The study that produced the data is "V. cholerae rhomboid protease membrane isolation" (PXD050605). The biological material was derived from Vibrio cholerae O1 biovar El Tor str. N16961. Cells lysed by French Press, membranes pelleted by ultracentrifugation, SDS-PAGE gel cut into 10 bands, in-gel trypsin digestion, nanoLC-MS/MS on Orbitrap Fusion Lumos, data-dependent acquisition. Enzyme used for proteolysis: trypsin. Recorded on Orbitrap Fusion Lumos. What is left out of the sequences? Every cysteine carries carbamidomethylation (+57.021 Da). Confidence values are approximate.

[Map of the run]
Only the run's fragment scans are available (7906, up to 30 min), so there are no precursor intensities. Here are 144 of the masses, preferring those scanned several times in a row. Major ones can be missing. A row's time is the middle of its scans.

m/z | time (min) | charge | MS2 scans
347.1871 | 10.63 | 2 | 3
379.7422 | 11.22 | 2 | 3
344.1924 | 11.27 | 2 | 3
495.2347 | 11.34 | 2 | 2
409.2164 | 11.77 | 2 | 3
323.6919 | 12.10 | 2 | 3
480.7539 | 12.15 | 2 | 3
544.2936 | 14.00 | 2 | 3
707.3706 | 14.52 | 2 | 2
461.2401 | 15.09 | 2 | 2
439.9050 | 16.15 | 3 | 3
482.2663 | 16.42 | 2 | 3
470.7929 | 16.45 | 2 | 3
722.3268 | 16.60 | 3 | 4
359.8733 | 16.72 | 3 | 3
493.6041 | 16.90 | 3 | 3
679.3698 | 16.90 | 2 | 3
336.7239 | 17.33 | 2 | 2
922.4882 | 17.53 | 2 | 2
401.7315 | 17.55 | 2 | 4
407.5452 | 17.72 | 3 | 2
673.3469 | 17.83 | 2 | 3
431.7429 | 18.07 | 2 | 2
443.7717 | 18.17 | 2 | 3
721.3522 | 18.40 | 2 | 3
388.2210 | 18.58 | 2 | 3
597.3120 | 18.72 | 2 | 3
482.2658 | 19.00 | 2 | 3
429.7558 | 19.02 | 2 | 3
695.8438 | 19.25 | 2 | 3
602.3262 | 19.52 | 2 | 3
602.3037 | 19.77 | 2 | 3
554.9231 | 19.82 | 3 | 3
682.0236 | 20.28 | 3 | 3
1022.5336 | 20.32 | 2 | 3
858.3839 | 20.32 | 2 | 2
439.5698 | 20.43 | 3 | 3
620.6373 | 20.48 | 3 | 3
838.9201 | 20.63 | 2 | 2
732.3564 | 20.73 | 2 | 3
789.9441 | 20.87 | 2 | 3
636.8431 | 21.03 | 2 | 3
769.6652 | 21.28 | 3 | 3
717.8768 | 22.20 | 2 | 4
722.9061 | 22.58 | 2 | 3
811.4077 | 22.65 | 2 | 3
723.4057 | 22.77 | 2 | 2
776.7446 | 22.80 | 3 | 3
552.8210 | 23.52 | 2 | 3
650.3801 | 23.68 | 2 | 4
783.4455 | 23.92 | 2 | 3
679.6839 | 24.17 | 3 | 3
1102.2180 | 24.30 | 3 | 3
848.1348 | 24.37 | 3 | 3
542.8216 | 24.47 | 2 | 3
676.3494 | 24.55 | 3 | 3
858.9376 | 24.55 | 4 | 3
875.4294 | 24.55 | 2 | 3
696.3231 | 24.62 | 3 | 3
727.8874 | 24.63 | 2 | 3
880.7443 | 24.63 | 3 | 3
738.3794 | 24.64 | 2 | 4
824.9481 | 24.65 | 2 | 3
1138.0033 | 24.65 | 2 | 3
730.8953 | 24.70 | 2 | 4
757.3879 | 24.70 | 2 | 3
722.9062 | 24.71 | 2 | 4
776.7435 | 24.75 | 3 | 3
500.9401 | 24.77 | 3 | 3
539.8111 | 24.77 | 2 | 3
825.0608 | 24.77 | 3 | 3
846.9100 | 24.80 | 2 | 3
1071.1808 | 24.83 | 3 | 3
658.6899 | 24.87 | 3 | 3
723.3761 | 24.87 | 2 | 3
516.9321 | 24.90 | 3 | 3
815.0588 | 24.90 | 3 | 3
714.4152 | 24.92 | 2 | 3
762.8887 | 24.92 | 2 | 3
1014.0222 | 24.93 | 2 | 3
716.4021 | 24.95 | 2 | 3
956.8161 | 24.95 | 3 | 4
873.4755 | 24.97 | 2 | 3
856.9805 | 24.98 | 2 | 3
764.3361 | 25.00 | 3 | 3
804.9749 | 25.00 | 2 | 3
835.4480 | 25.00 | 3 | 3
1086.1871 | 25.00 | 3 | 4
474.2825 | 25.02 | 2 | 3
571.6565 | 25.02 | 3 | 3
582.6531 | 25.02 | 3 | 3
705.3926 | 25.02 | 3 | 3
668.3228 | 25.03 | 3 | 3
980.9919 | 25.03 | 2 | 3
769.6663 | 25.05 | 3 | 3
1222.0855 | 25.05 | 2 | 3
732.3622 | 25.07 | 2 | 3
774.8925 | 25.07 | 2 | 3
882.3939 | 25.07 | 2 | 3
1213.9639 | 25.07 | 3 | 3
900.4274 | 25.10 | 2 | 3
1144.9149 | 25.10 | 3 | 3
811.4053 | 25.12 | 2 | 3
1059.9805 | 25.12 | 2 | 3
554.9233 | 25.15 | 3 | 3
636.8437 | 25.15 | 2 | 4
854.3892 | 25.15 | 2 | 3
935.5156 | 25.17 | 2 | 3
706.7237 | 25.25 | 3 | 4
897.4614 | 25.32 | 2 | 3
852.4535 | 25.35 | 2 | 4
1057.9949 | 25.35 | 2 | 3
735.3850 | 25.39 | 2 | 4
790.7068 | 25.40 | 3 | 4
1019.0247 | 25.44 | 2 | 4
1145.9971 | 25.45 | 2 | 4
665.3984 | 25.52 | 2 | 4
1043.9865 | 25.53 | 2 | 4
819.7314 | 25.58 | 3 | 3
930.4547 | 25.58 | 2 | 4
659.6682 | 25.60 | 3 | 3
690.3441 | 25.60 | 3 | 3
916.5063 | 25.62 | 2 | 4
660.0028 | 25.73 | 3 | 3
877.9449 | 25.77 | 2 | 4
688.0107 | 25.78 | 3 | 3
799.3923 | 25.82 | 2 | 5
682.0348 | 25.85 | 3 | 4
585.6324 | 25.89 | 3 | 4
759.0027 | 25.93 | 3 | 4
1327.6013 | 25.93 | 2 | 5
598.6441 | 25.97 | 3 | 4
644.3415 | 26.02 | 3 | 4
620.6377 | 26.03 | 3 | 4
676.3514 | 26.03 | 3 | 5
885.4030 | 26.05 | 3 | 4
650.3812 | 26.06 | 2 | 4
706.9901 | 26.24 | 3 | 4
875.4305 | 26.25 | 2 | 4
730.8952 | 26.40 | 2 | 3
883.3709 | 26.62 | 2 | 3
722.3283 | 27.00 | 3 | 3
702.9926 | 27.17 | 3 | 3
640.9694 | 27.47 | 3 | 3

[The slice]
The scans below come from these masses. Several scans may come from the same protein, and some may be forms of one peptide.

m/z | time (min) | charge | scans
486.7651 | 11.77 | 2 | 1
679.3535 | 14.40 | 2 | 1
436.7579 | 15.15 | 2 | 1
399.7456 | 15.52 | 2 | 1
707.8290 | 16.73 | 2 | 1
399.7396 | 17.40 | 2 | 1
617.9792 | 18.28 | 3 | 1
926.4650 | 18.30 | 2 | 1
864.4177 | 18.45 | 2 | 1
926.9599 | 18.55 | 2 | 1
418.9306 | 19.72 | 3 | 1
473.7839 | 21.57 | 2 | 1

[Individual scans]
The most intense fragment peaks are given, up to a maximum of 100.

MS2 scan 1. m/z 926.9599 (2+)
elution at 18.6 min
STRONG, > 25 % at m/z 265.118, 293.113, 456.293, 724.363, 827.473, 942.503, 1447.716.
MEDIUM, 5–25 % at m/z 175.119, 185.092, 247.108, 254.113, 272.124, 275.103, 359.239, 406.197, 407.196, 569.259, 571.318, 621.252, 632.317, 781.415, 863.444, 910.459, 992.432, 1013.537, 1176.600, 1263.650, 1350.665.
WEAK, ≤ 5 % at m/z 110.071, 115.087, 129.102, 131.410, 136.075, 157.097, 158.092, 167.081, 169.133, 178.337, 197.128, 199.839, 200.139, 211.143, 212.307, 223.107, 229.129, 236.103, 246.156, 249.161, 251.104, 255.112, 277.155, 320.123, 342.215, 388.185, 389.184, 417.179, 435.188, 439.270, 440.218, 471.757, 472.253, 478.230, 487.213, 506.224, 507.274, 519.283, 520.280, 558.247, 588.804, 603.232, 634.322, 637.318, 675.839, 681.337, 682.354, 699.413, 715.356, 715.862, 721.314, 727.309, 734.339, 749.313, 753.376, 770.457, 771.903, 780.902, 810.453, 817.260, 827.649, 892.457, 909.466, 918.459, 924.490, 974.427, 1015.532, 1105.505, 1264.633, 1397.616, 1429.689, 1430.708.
Top candidate: EYLPSSYAN(+0.98)GAKDPIAR (0.99)
Source protein: Aldehyde-alcohol dehydrogenase (VC_2033, Q9KQG5)
Peak annotations: 175.119 -> y1+, 246.156 -> y2+, 359.239 -> y3+, 456.293 -> y4+, 571.318 -> y5+, 699.413 -> y6+, 770.457 -> y7+, 827.473 -> y8+, 942.503 -> y9+, 471.757 -> y9++, 1013.537 -> y10+, 507.274 -> y10++, 1176.600 -> y11+, 588.804 -> y11++, 632.317 -> y12++, 1350.665 -> y13+, 675.839 -> y13++, 1447.716 -> y14+, 724.363 -> y14++, 780.902 -> y15++, 293.113 -> b2+, 406.197 -> b3+, 1397.616 -> b13+, 158.092 -> y1-NH3+, 229.129 -> y2-NH3+, 342.215 -> y3-NH3+, 439.270 -> y4-NH3+, 810.453 -> y8-NH3+, 924.490 -> y9-H2O+, 715.356 -> y14-H2O++, 771.903 -> y15-H2O++, 275.103 -> b2-H2O+, 388.185 -> b3-H2O+, 265.118 -> a2+, 157.097 -> PS-CO internal, 167.081 -> PS-H2O internal, 185.092 -> PS internal, 200.139 -> AK internal, 211.143 -> LP internal, 223.107 -> SY-CO internal, 249.161 -> YL-CO internal, 251.104 -> SY internal, 254.113 -> PSS-H2O internal, 272.124 -> PSS internal, 277.155 -> YL internal, 435.188 -> PSSY internal, 506.224 -> PSSYA internal, 621.252 -> PSSYAN(+0.98) internal, 136.075 -> imm. Y, 715.862 -> y14-H2O++ iso1

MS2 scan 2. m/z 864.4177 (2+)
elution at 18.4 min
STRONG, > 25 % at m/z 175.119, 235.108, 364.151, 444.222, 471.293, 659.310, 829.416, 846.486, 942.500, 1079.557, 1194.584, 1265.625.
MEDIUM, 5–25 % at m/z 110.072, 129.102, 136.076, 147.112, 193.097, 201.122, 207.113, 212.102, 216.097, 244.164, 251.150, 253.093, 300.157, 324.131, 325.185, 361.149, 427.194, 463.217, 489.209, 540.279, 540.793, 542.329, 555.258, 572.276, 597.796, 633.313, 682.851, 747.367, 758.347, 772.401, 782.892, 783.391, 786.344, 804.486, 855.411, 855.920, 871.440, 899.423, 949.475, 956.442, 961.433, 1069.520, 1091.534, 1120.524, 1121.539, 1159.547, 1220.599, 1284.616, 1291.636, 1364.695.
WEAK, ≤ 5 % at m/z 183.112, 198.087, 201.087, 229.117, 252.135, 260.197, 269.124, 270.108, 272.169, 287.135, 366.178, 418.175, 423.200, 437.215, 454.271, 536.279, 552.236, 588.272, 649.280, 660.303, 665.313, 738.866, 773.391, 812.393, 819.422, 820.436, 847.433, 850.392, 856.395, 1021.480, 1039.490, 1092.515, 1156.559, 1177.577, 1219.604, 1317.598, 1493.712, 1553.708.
Top candidate: YAEVADHLGLSQPGDR (0.99)
Source protein: Aldehyde-alcohol dehydrogenase (VC_2033, Q9KQG5)
Peak annotations: 175.119 -> y1+, 444.222 -> y4+, 572.276 -> y5+, 659.310 -> y6+, 772.401 -> y7+, 829.416 -> y8+, 942.500 -> y9+, 1079.557 -> y10+, 540.279 -> y10++, 1194.584 -> y11+, 597.796 -> y11++, 1265.625 -> y12+, 633.313 -> y12++, 1364.695 -> y13+, 682.851 -> y13++, 1493.712 -> y14+, 747.367 -> y14++, 782.892 -> y15++, 235.108 -> b2+, 364.151 -> b3+, 463.217 -> b4+, 649.280 -> b6+, 786.344 -> b7+, 899.423 -> b8+, 956.442 -> b9+, 1069.520 -> b10+, 1156.559 -> b11+, 1284.616 -> b12+, 1553.708 -> b15+, 427.194 -> y4-NH3+, 555.258 -> y5-NH3+, 812.393 -> y8-NH3+, 1177.577 -> y11-NH3+, 738.866 -> y14-NH3++, 207.113 -> a2+, 758.347 -> a7+, 855.411 -> precursor-H2O++, 855.920 -> precursor-NH3++, 183.112 -> LS-H2O internal, 198.087 -> SQ-H2O internal, 201.087 -> AE internal, 201.122 -> LS internal, 216.097 -> SQ internal, 229.117 -> EV internal, 251.150 -> HL internal, 253.093 -> DH internal, 270.108 -> PGD internal, 300.157 -> AEV internal, 324.131 -> ADH internal, 366.178 -> DHL internal, 423.200 -> VADH internal, 437.215 -> ADHL internal, 110.072 -> imm. H, 136.076 -> imm. Y, 783.391 -> y15++ iso1

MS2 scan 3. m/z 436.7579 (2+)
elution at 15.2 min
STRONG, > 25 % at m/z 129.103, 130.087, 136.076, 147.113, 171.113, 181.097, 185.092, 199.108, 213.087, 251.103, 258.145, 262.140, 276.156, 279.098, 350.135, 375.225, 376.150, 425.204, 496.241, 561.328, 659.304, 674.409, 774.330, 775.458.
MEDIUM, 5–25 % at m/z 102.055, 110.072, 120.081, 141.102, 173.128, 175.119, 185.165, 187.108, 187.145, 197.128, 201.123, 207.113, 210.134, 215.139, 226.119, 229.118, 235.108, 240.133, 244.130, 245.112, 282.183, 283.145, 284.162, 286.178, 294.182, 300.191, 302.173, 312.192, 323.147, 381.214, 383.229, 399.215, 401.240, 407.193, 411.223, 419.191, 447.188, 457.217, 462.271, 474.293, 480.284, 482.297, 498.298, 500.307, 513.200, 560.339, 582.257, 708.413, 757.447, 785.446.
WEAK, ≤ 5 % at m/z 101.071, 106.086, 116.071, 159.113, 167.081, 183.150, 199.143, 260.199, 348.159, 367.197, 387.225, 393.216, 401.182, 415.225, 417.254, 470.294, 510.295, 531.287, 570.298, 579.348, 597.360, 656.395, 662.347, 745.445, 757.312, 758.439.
Top candidate: PTLSVVEK (0.99)
Source protein: Aldehyde-alcohol dehydrogenase (VC_2033, Q9KQG5)
Peak annotations: 147.113 -> y1+, 276.156 -> y2+, 375.225 -> y3+, 474.293 -> y4+, 561.328 -> y5+, 674.409 -> y6+, 775.458 -> y7+, 199.108 -> b2+, 312.192 -> b3+, 498.298 -> b5+, 597.360 -> b6+, 129.103 -> y1-H2O+, 130.087 -> y1-NH3+, 258.145 -> y2-H2O+, 656.395 -> y6-H2O+, 757.447 -> y7-H2O+, 181.097 -> b2-H2O+, 294.182 -> b3-H2O+, 381.214 -> b4-H2O+, 480.284 -> b5-H2O+, 579.348 -> b6-H2O+, 171.113 -> a2+, 282.183 -> LSV-H2O internal, 284.162 -> TLS-H2O internal, 286.178 -> SVV internal, 300.191 -> LSV internal, 302.173 -> TLS internal, 401.240 -> TLSV internal, 102.055 -> imm. E

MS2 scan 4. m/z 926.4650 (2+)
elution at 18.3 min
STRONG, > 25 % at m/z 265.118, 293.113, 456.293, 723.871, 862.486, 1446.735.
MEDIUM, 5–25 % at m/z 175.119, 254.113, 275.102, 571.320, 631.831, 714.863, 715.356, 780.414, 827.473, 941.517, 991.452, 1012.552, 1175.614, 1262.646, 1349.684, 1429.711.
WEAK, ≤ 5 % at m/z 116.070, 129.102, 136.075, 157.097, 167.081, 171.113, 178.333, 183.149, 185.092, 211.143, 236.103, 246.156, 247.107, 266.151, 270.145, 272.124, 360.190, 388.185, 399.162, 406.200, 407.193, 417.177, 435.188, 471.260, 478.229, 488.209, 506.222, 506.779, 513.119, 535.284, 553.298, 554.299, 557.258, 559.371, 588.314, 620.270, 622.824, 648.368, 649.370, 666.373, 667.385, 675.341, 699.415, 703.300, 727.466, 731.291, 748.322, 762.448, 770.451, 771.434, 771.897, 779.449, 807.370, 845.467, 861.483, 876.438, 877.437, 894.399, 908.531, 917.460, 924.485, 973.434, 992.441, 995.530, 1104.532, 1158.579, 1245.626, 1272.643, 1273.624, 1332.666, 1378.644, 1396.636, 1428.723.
Against scan 1, this peptide measures about 0.99 Da lighter. Recurring here: that scan's b3+, y1+, y2+, y4+, y5+, y6+, y7+ and y8+. Shifted by that mass, divided by the ion's charge: scan 1's b13+ to 1396.636, y9+ to 941.517, y9++ to 471.260, y10+ to 1012.552, y10++ to 506.779.
Top candidate: EYLPSSYANGAKDPIAR (0.99)
Source protein: Aldehyde-alcohol dehydrogenase (VC_2033, Q9KQG5)
Peak annotations: 175.119 -> y1+, 246.156 -> y2+, 456.293 -> y4+, 571.320 -> y5+, 699.415 -> y6+, 770.451 -> y7+, 827.473 -> y8+, 941.517 -> y9+, 471.260 -> y9++, 1012.552 -> y10+, 506.779 -> y10++, 1175.614 -> y11+, 588.314 -> y11++, 1262.646 -> y12+, 631.831 -> y12++, 1349.684 -> y13+, 675.341 -> y13++, 1446.735 -> y14+, 723.871 -> y14++, 780.414 -> y15++, 293.113 -> b2+, 406.200 -> b3+, 1396.636 -> b13+, 554.299 -> y5-NH3+, 924.485 -> y9-NH3+, 995.530 -> y10-NH3+, 1158.579 -> y11-NH3+, 1245.626 -> y12-NH3+, 622.824 -> y12-H2O++, 1332.666 -> y13-NH3+, 1428.723 -> y14-H2O+, 1429.711 -> y14-NH3+, 714.863 -> y14-H2O++, 715.356 -> y14-NH3++, 771.897 -> y15-NH3++, 275.102 -> b2-H2O+, 388.185 -> b3-H2O+, 265.118 -> a2+, 917.460 -> precursor-H2O++, 157.097 -> PS-CO internal, 167.081 -> PS-H2O internal, 183.149 -> LP-CO internal, 185.092 -> PS internal, 211.143 -> LP internal, 254.113 -> PSS-H2O internal, 272.124 -> PSS internal, 435.188 -> PSSY internal, 506.222 -> PSSYA internal, 620.270 -> PSSYAN internal, 136.075 -> imm. Y

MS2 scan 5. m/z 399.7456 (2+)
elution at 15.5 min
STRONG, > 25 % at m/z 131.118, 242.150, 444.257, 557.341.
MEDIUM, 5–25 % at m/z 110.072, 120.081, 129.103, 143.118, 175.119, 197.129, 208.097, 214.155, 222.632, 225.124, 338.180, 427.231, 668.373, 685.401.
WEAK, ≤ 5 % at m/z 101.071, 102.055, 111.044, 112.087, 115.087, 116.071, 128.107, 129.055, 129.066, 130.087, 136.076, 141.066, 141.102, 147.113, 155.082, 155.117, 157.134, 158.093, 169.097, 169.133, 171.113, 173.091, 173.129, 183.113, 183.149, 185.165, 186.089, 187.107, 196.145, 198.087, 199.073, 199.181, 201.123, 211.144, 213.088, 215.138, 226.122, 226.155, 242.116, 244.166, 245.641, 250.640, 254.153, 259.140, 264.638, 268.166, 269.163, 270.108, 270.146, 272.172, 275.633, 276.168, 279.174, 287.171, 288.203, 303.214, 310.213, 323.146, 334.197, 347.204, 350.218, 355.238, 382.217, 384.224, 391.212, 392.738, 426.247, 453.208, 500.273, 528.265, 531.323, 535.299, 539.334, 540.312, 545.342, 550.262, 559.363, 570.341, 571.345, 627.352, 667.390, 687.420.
Top candidate: LQLPATR (0.99)
Source protein: DUF2835 domain-containing protein (VC_1493, Q9KRZ0)
Peak annotations: 175.119 -> y1+, 276.168 -> y2+, 347.204 -> y3+, 444.257 -> y4+, 222.632 -> y4++, 557.341 -> y5+, 279.174 -> y5++, 685.401 -> y6+, 242.150 -> b2+, 355.238 -> b3+, 158.093 -> y1-NH3+, 259.140 -> y2-NH3+, 426.247 -> y4-H2O+, 427.231 -> y4-NH3+, 539.334 -> y5-H2O+, 540.312 -> y5-NH3+, 667.390 -> y6-H2O+, 668.373 -> y6-NH3+, 334.197 -> y6-H2O++, 225.124 -> b2-NH3+, 214.155 -> a2+, 141.102 -> PA-CO internal, 155.082 -> AT-H2O internal, 169.097 -> PA internal, 173.091 -> AT internal, 183.149 -> LP-CO internal, 211.144 -> LP internal, 270.146 -> PAT internal, 101.071 -> imm. Q, 112.087 -> imm. R-NH3

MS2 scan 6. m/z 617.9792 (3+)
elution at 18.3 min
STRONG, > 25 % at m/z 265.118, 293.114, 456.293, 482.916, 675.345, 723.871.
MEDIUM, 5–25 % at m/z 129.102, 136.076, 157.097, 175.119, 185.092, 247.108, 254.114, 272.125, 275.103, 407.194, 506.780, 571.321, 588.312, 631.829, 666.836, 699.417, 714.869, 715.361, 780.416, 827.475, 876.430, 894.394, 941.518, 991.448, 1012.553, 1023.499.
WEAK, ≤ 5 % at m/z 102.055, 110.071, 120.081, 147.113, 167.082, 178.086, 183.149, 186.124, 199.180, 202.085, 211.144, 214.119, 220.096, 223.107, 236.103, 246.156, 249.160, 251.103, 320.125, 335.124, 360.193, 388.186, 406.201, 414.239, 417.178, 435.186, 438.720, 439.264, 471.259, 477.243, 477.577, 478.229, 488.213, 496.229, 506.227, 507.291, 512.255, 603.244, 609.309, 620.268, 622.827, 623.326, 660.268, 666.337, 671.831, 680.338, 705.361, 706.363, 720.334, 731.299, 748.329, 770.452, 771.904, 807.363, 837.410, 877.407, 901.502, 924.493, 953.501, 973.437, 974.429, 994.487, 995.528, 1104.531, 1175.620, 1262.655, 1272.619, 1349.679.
Same neutral mass as scan 4, at another charge and at about the same time. Recurring here: scan 4's y11+, y11++, y12+, y12++, y13+, y13++, y14++ and y15++.
Top candidate: EYLPSSYANGAKDPIAR (0.99)
Source protein: Aldehyde-alcohol dehydrogenase (VC_2033, Q9KQG5)
Peak annotations: 175.119 -> y1+, 246.156 -> y2+, 456.293 -> y4+, 571.321 -> y5+, 699.417 -> y6+, 770.452 -> y7+, 827.475 -> y8+, 414.239 -> y8++, 941.518 -> y9+, 471.259 -> y9++, 1012.553 -> y10+, 506.780 -> y10++, 1175.620 -> y11+, 588.312 -> y11++, 1262.655 -> y12+, 631.829 -> y12++, 1349.679 -> y13+, 675.345 -> y13++, 723.871 -> y14++, 482.916 -> y14+++, 780.416 -> y15++, 293.114 -> b2+, 406.201 -> b3+, 439.264 -> y4-NH3+, 924.493 -> y9-NH3+, 995.528 -> y10-NH3+, 622.827 -> y12-H2O++, 666.337 -> y13-H2O++, 666.836 -> y13-NH3++, 714.869 -> y14-H2O++, 715.361 -> y14-NH3++, 771.904 -> y15-NH3++, 275.103 -> b2-H2O+, 388.186 -> b3-H2O+, 102.055 -> a1+, 265.118 -> a2+, 157.097 -> PS-CO internal, 167.082 -> PS-H2O internal, 183.149 -> LP-CO internal, 185.092 -> PS internal, 211.144 -> LP internal, 223.107 -> SY-CO internal, 251.103 -> SY internal, 254.114 -> PSS-H2O internal, 272.125 -> PSS internal, 435.186 -> PSSY internal, 506.227 -> PSSYA internal, 620.268 -> PSSYAN internal, 136.076 -> imm. Y

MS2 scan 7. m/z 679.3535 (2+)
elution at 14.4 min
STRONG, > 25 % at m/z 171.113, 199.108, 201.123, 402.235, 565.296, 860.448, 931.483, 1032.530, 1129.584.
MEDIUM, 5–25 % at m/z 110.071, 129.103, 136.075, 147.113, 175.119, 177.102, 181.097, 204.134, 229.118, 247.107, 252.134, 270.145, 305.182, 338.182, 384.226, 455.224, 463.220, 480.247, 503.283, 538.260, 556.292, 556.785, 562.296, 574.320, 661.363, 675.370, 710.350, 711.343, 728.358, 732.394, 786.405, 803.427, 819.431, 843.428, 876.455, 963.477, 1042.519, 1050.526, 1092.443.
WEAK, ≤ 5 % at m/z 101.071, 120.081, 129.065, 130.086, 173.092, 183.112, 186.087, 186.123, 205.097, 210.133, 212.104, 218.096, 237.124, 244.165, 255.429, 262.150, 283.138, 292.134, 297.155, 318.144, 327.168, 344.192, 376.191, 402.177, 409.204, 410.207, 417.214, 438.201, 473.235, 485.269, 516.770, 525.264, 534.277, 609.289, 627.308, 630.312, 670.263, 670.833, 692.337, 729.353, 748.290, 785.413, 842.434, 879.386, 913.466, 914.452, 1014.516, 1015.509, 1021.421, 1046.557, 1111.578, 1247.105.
Top candidate: DLPTAGQTATPTGK (0.99)
Source protein: DNA topoisomerase 1 (topA, Q9KRB2)
Peak annotations: 147.113 -> y1+, 204.134 -> y2+, 305.182 -> y3+, 402.235 -> y4+, 503.283 -> y5+, 574.320 -> y6+, 675.370 -> y7+, 803.427 -> y8+, 860.448 -> y9+, 931.483 -> y10+, 1032.530 -> y11+, 516.770 -> y11++, 1129.584 -> y12+, 565.296 -> y12++, 229.118 -> b2+, 129.103 -> y1-H2O+, 130.086 -> y1-NH3+, 186.123 -> y2-H2O+, 384.226 -> y4-H2O+, 485.269 -> y5-H2O+, 785.413 -> y8-H2O+, 786.405 -> y8-NH3+, 842.434 -> y9-H2O+, 843.428 -> y9-NH3+, 913.466 -> y10-H2O+, 914.452 -> y10-NH3+, 1014.516 -> y11-H2O+, 1015.509 -> y11-NH3+, 1111.578 -> y12-H2O+, 556.292 -> y12-H2O++, 556.785 -> y12-NH3++, 409.204 -> b4-H2O+, 480.247 -> b5-H2O+, 201.123 -> a2+, 670.833 -> precursor-NH3++, 129.065 -> AG internal, 171.113 -> PT-CO internal, 173.092 -> TA internal, 181.097 -> PT-H2O internal, 186.087 -> GQ internal, 199.108 -> PT internal, 252.134 -> PTA-H2O internal, 270.145 -> PTA internal, 327.168 -> PTAG internal, 455.224 -> PTAGQ internal, 101.071 -> imm. Q

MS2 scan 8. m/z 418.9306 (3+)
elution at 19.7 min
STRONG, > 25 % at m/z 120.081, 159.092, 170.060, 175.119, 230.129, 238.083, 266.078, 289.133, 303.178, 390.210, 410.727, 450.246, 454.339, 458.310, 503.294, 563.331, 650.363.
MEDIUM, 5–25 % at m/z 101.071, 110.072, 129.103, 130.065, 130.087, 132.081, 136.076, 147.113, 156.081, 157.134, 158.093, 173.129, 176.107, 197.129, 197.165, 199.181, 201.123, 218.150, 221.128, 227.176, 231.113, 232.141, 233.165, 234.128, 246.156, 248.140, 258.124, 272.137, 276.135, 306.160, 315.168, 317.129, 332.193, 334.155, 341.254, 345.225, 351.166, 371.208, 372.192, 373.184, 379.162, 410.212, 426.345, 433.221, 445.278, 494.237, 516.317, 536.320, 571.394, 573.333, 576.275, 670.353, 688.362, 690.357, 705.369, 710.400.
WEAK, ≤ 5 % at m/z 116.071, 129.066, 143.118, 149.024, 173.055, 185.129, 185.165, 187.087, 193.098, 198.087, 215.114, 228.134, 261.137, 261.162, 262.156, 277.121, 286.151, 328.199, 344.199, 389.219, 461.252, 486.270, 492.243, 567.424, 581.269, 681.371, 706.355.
Top candidate: KVLLIDGALNAK (0.90)
Source protein: Aldehyde-alcohol dehydrogenase (VC_2033, Q9KQG5)
Peak annotations: 147.113 -> y1+, 218.150 -> y2+, 332.193 -> y3+, 445.278 -> y4+, 516.317 -> y5+, 573.333 -> y6+, 688.362 -> y7+, 341.254 -> b3+, 454.339 -> b4+, 567.424 -> b5+, 129.103 -> y1-H2O+, 130.087 -> y1-NH3+, 201.123 -> y2-NH3+, 315.168 -> y3-NH3+, 670.353 -> y7-H2O+, 426.345 -> a4+

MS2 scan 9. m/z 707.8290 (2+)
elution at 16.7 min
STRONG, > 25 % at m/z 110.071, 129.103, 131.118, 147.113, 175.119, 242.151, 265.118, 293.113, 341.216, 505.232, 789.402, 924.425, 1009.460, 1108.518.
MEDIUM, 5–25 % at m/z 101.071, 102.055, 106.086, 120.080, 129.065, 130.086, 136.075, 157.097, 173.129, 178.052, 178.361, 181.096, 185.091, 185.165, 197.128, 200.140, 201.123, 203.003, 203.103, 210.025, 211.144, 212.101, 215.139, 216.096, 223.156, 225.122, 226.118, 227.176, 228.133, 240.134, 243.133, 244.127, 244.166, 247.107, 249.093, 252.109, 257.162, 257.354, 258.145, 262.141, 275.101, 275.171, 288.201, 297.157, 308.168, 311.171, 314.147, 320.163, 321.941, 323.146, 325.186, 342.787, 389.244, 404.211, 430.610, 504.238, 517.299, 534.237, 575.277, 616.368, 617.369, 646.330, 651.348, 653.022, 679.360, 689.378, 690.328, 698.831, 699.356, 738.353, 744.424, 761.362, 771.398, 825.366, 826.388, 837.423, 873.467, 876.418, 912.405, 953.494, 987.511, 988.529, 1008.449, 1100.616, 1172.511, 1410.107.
Against scan 4, the neutral mass is about 437.27 Da lighter. Shared peaks include scan 4's b2+. Shifted by that mass: scan 4's y6+ to 262.141 (y2+ here), y9+ to 504.238 (y5+ here), y10+ to 575.277 (y6+ here), y11+ to 738.353 (y7+ here), y12+ to 825.366 (y8+ here).
Top candidate: EYLPSSYANGAKD (0.99)
Source protein: Aldehyde-alcohol dehydrogenase (VC_2033, Q9KQG5)
Peak annotations: 262.141 -> y2+, 504.238 -> y5+, 575.277 -> y6+, 738.353 -> y7+, 825.366 -> y8+, 912.405 -> y9+, 1009.460 -> y10+, 505.232 -> y10++, 293.113 -> b2+, 244.127 -> y2-H2O+, 275.101 -> b2-H2O+, 1008.449 -> b9-NH3+, 102.055 -> a1+, 265.118 -> a2+, 698.831 -> precursor-H2O++, 257.162 -> GAK internal, 314.147 -> ANGA internal, 136.075 -> imm. Y

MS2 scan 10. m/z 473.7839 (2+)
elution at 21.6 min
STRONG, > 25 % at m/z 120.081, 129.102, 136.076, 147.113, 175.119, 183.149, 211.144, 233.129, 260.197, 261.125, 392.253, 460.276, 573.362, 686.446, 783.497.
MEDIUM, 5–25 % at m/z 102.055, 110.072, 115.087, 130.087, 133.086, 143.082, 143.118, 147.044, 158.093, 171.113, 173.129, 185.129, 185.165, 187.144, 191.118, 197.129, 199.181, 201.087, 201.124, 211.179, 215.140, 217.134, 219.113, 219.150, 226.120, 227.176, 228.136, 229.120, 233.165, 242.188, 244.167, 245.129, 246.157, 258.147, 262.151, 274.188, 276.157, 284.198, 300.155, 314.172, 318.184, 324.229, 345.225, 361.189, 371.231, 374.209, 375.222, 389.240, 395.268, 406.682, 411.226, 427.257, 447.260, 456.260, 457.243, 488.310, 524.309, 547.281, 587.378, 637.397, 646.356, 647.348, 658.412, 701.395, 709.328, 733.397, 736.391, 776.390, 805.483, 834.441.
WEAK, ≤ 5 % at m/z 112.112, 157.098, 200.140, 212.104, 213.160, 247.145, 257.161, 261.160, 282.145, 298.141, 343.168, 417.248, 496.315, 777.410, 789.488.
Top candidate: YPLIAELK (0.99)
Source protein: Aldehyde-alcohol dehydrogenase (VC_2033, Q9KQG5)
Peak annotations: 147.113 -> y1+, 260.197 -> y2+, 389.240 -> y3+, 460.276 -> y4+, 573.362 -> y5+, 686.446 -> y6+, 783.497 -> y7+, 392.253 -> y7++, 261.125 -> b2+, 374.209 -> b3+, 129.102 -> y1-H2O+, 130.087 -> y1-NH3+, 242.188 -> y2-H2O+, 371.231 -> y3-H2O+, 233.129 -> a2+, 183.149 -> PL-CO internal, 185.129 -> IA internal, 199.181 -> LI-CO internal, 201.087 -> AE internal, 211.144 -> PL internal, 227.176 -> LI internal, 314.172 -> IAE internal, 324.229 -> PLI internal, 395.268 -> PLIA internal, 427.257 -> LIAE internal, 524.309 -> PLIAE internal, 637.397 -> PLIAEL internal, 102.055 -> imm. E, 136.076 -> imm. Y

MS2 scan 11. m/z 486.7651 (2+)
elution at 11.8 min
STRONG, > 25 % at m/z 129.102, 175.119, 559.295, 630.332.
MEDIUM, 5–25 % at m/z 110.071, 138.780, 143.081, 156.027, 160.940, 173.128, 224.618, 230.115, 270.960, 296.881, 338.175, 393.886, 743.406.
Top candidate: AASLAANQAR (0.99)
Source protein: Aldehyde-alcohol dehydrogenase (VC_2033, Q9KQG5)
Peak annotations: 175.119 -> y1+, 559.295 -> y5+, 630.332 -> y6+, 743.406 -> y7+, 143.081 -> b2+, 230.115 -> b3+

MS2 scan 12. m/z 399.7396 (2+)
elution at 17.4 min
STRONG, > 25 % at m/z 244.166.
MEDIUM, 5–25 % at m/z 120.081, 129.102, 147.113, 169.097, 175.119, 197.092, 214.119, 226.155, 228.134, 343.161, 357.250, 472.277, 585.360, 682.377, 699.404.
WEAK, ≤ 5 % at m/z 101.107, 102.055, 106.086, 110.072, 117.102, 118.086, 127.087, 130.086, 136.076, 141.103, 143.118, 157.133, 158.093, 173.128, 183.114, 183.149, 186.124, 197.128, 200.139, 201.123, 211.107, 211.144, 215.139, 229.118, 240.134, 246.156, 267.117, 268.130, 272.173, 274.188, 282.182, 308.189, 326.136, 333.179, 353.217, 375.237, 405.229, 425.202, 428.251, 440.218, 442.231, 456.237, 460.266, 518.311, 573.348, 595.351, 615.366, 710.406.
Top candidate: VNLDIPK (0.99)
Source protein: Aldehyde-alcohol dehydrogenase (VC_2033, Q9KQG5)
Peak annotations: 147.113 -> y1+, 244.166 -> y2+, 357.250 -> y3+, 472.277 -> y4+, 585.360 -> y5+, 699.404 -> y6+, 214.119 -> b2+, 442.231 -> b4+, 129.102 -> y1-H2O+, 130.086 -> y1-NH3+, 226.155 -> y2-H2O+, 682.377 -> y6-NH3+, 197.092 -> b2-NH3+, 425.202 -> b4-NH3+, 186.124 -> a2+, 183.149 -> IP-CO internal, 200.139 -> NL-CO internal, 201.123 -> LD-CO internal, 211.144 -> IP internal, 228.134 -> NL internal, 229.118 -> LD internal, 343.161 -> NLD internal, 101.107 -> imm. K

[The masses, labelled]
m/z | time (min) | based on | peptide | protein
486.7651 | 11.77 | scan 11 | AASLAANQAR | Aldehyde-alcohol dehydrogenase (Q9KQG5)
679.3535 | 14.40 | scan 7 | DLPTAGQTATPTGK | topA
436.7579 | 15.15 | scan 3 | PTLSVVEK | Aldehyde-alcohol dehydrogenase (Q9KQG5)
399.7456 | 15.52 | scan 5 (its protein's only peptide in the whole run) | LQLPATR | DUF2835 domain-containing protein (Q9KRZ0) (rests on one peptide)
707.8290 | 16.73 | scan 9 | EYLPSSYANGAKD | Aldehyde-alcohol dehydrogenase (Q9KQG5)
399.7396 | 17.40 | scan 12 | VNLDIPK | Aldehyde-alcohol dehydrogenase (Q9KQG5)
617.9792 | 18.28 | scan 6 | EYLPSSYANGAKDPIAR | Aldehyde-alcohol dehydrogenase (Q9KQG5)
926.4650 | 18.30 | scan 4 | EYLPSSYANGAKDPIAR | Aldehyde-alcohol dehydrogenase (Q9KQG5)
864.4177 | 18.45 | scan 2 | YAEVADHLGLSQPGDR | Aldehyde-alcohol dehydrogenase (Q9KQG5)
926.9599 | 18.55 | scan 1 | EYLPSSYAN(+0.98)GAKDPIAR | Aldehyde-alcohol dehydrogenase (Q9KQG5)
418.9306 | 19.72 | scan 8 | KVLLIDGALNAK | Aldehyde-alcohol dehydrogenase (Q9KQG5)
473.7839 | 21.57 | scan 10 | YPLIAELK | Aldehyde-alcohol dehydrogenase (Q9KQG5)

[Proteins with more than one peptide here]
- Scans 1, 2, 3, 4, 6, 8, 9, 10, 11 and 12: 8 peptides of Aldehyde-alcohol dehydrogenase (VC_2033, Q9KQG5). These scans cover residues 37-46, 284-295, 519-526, 683-699, 774-789, 806-812 and 847-854 of its 894 residues.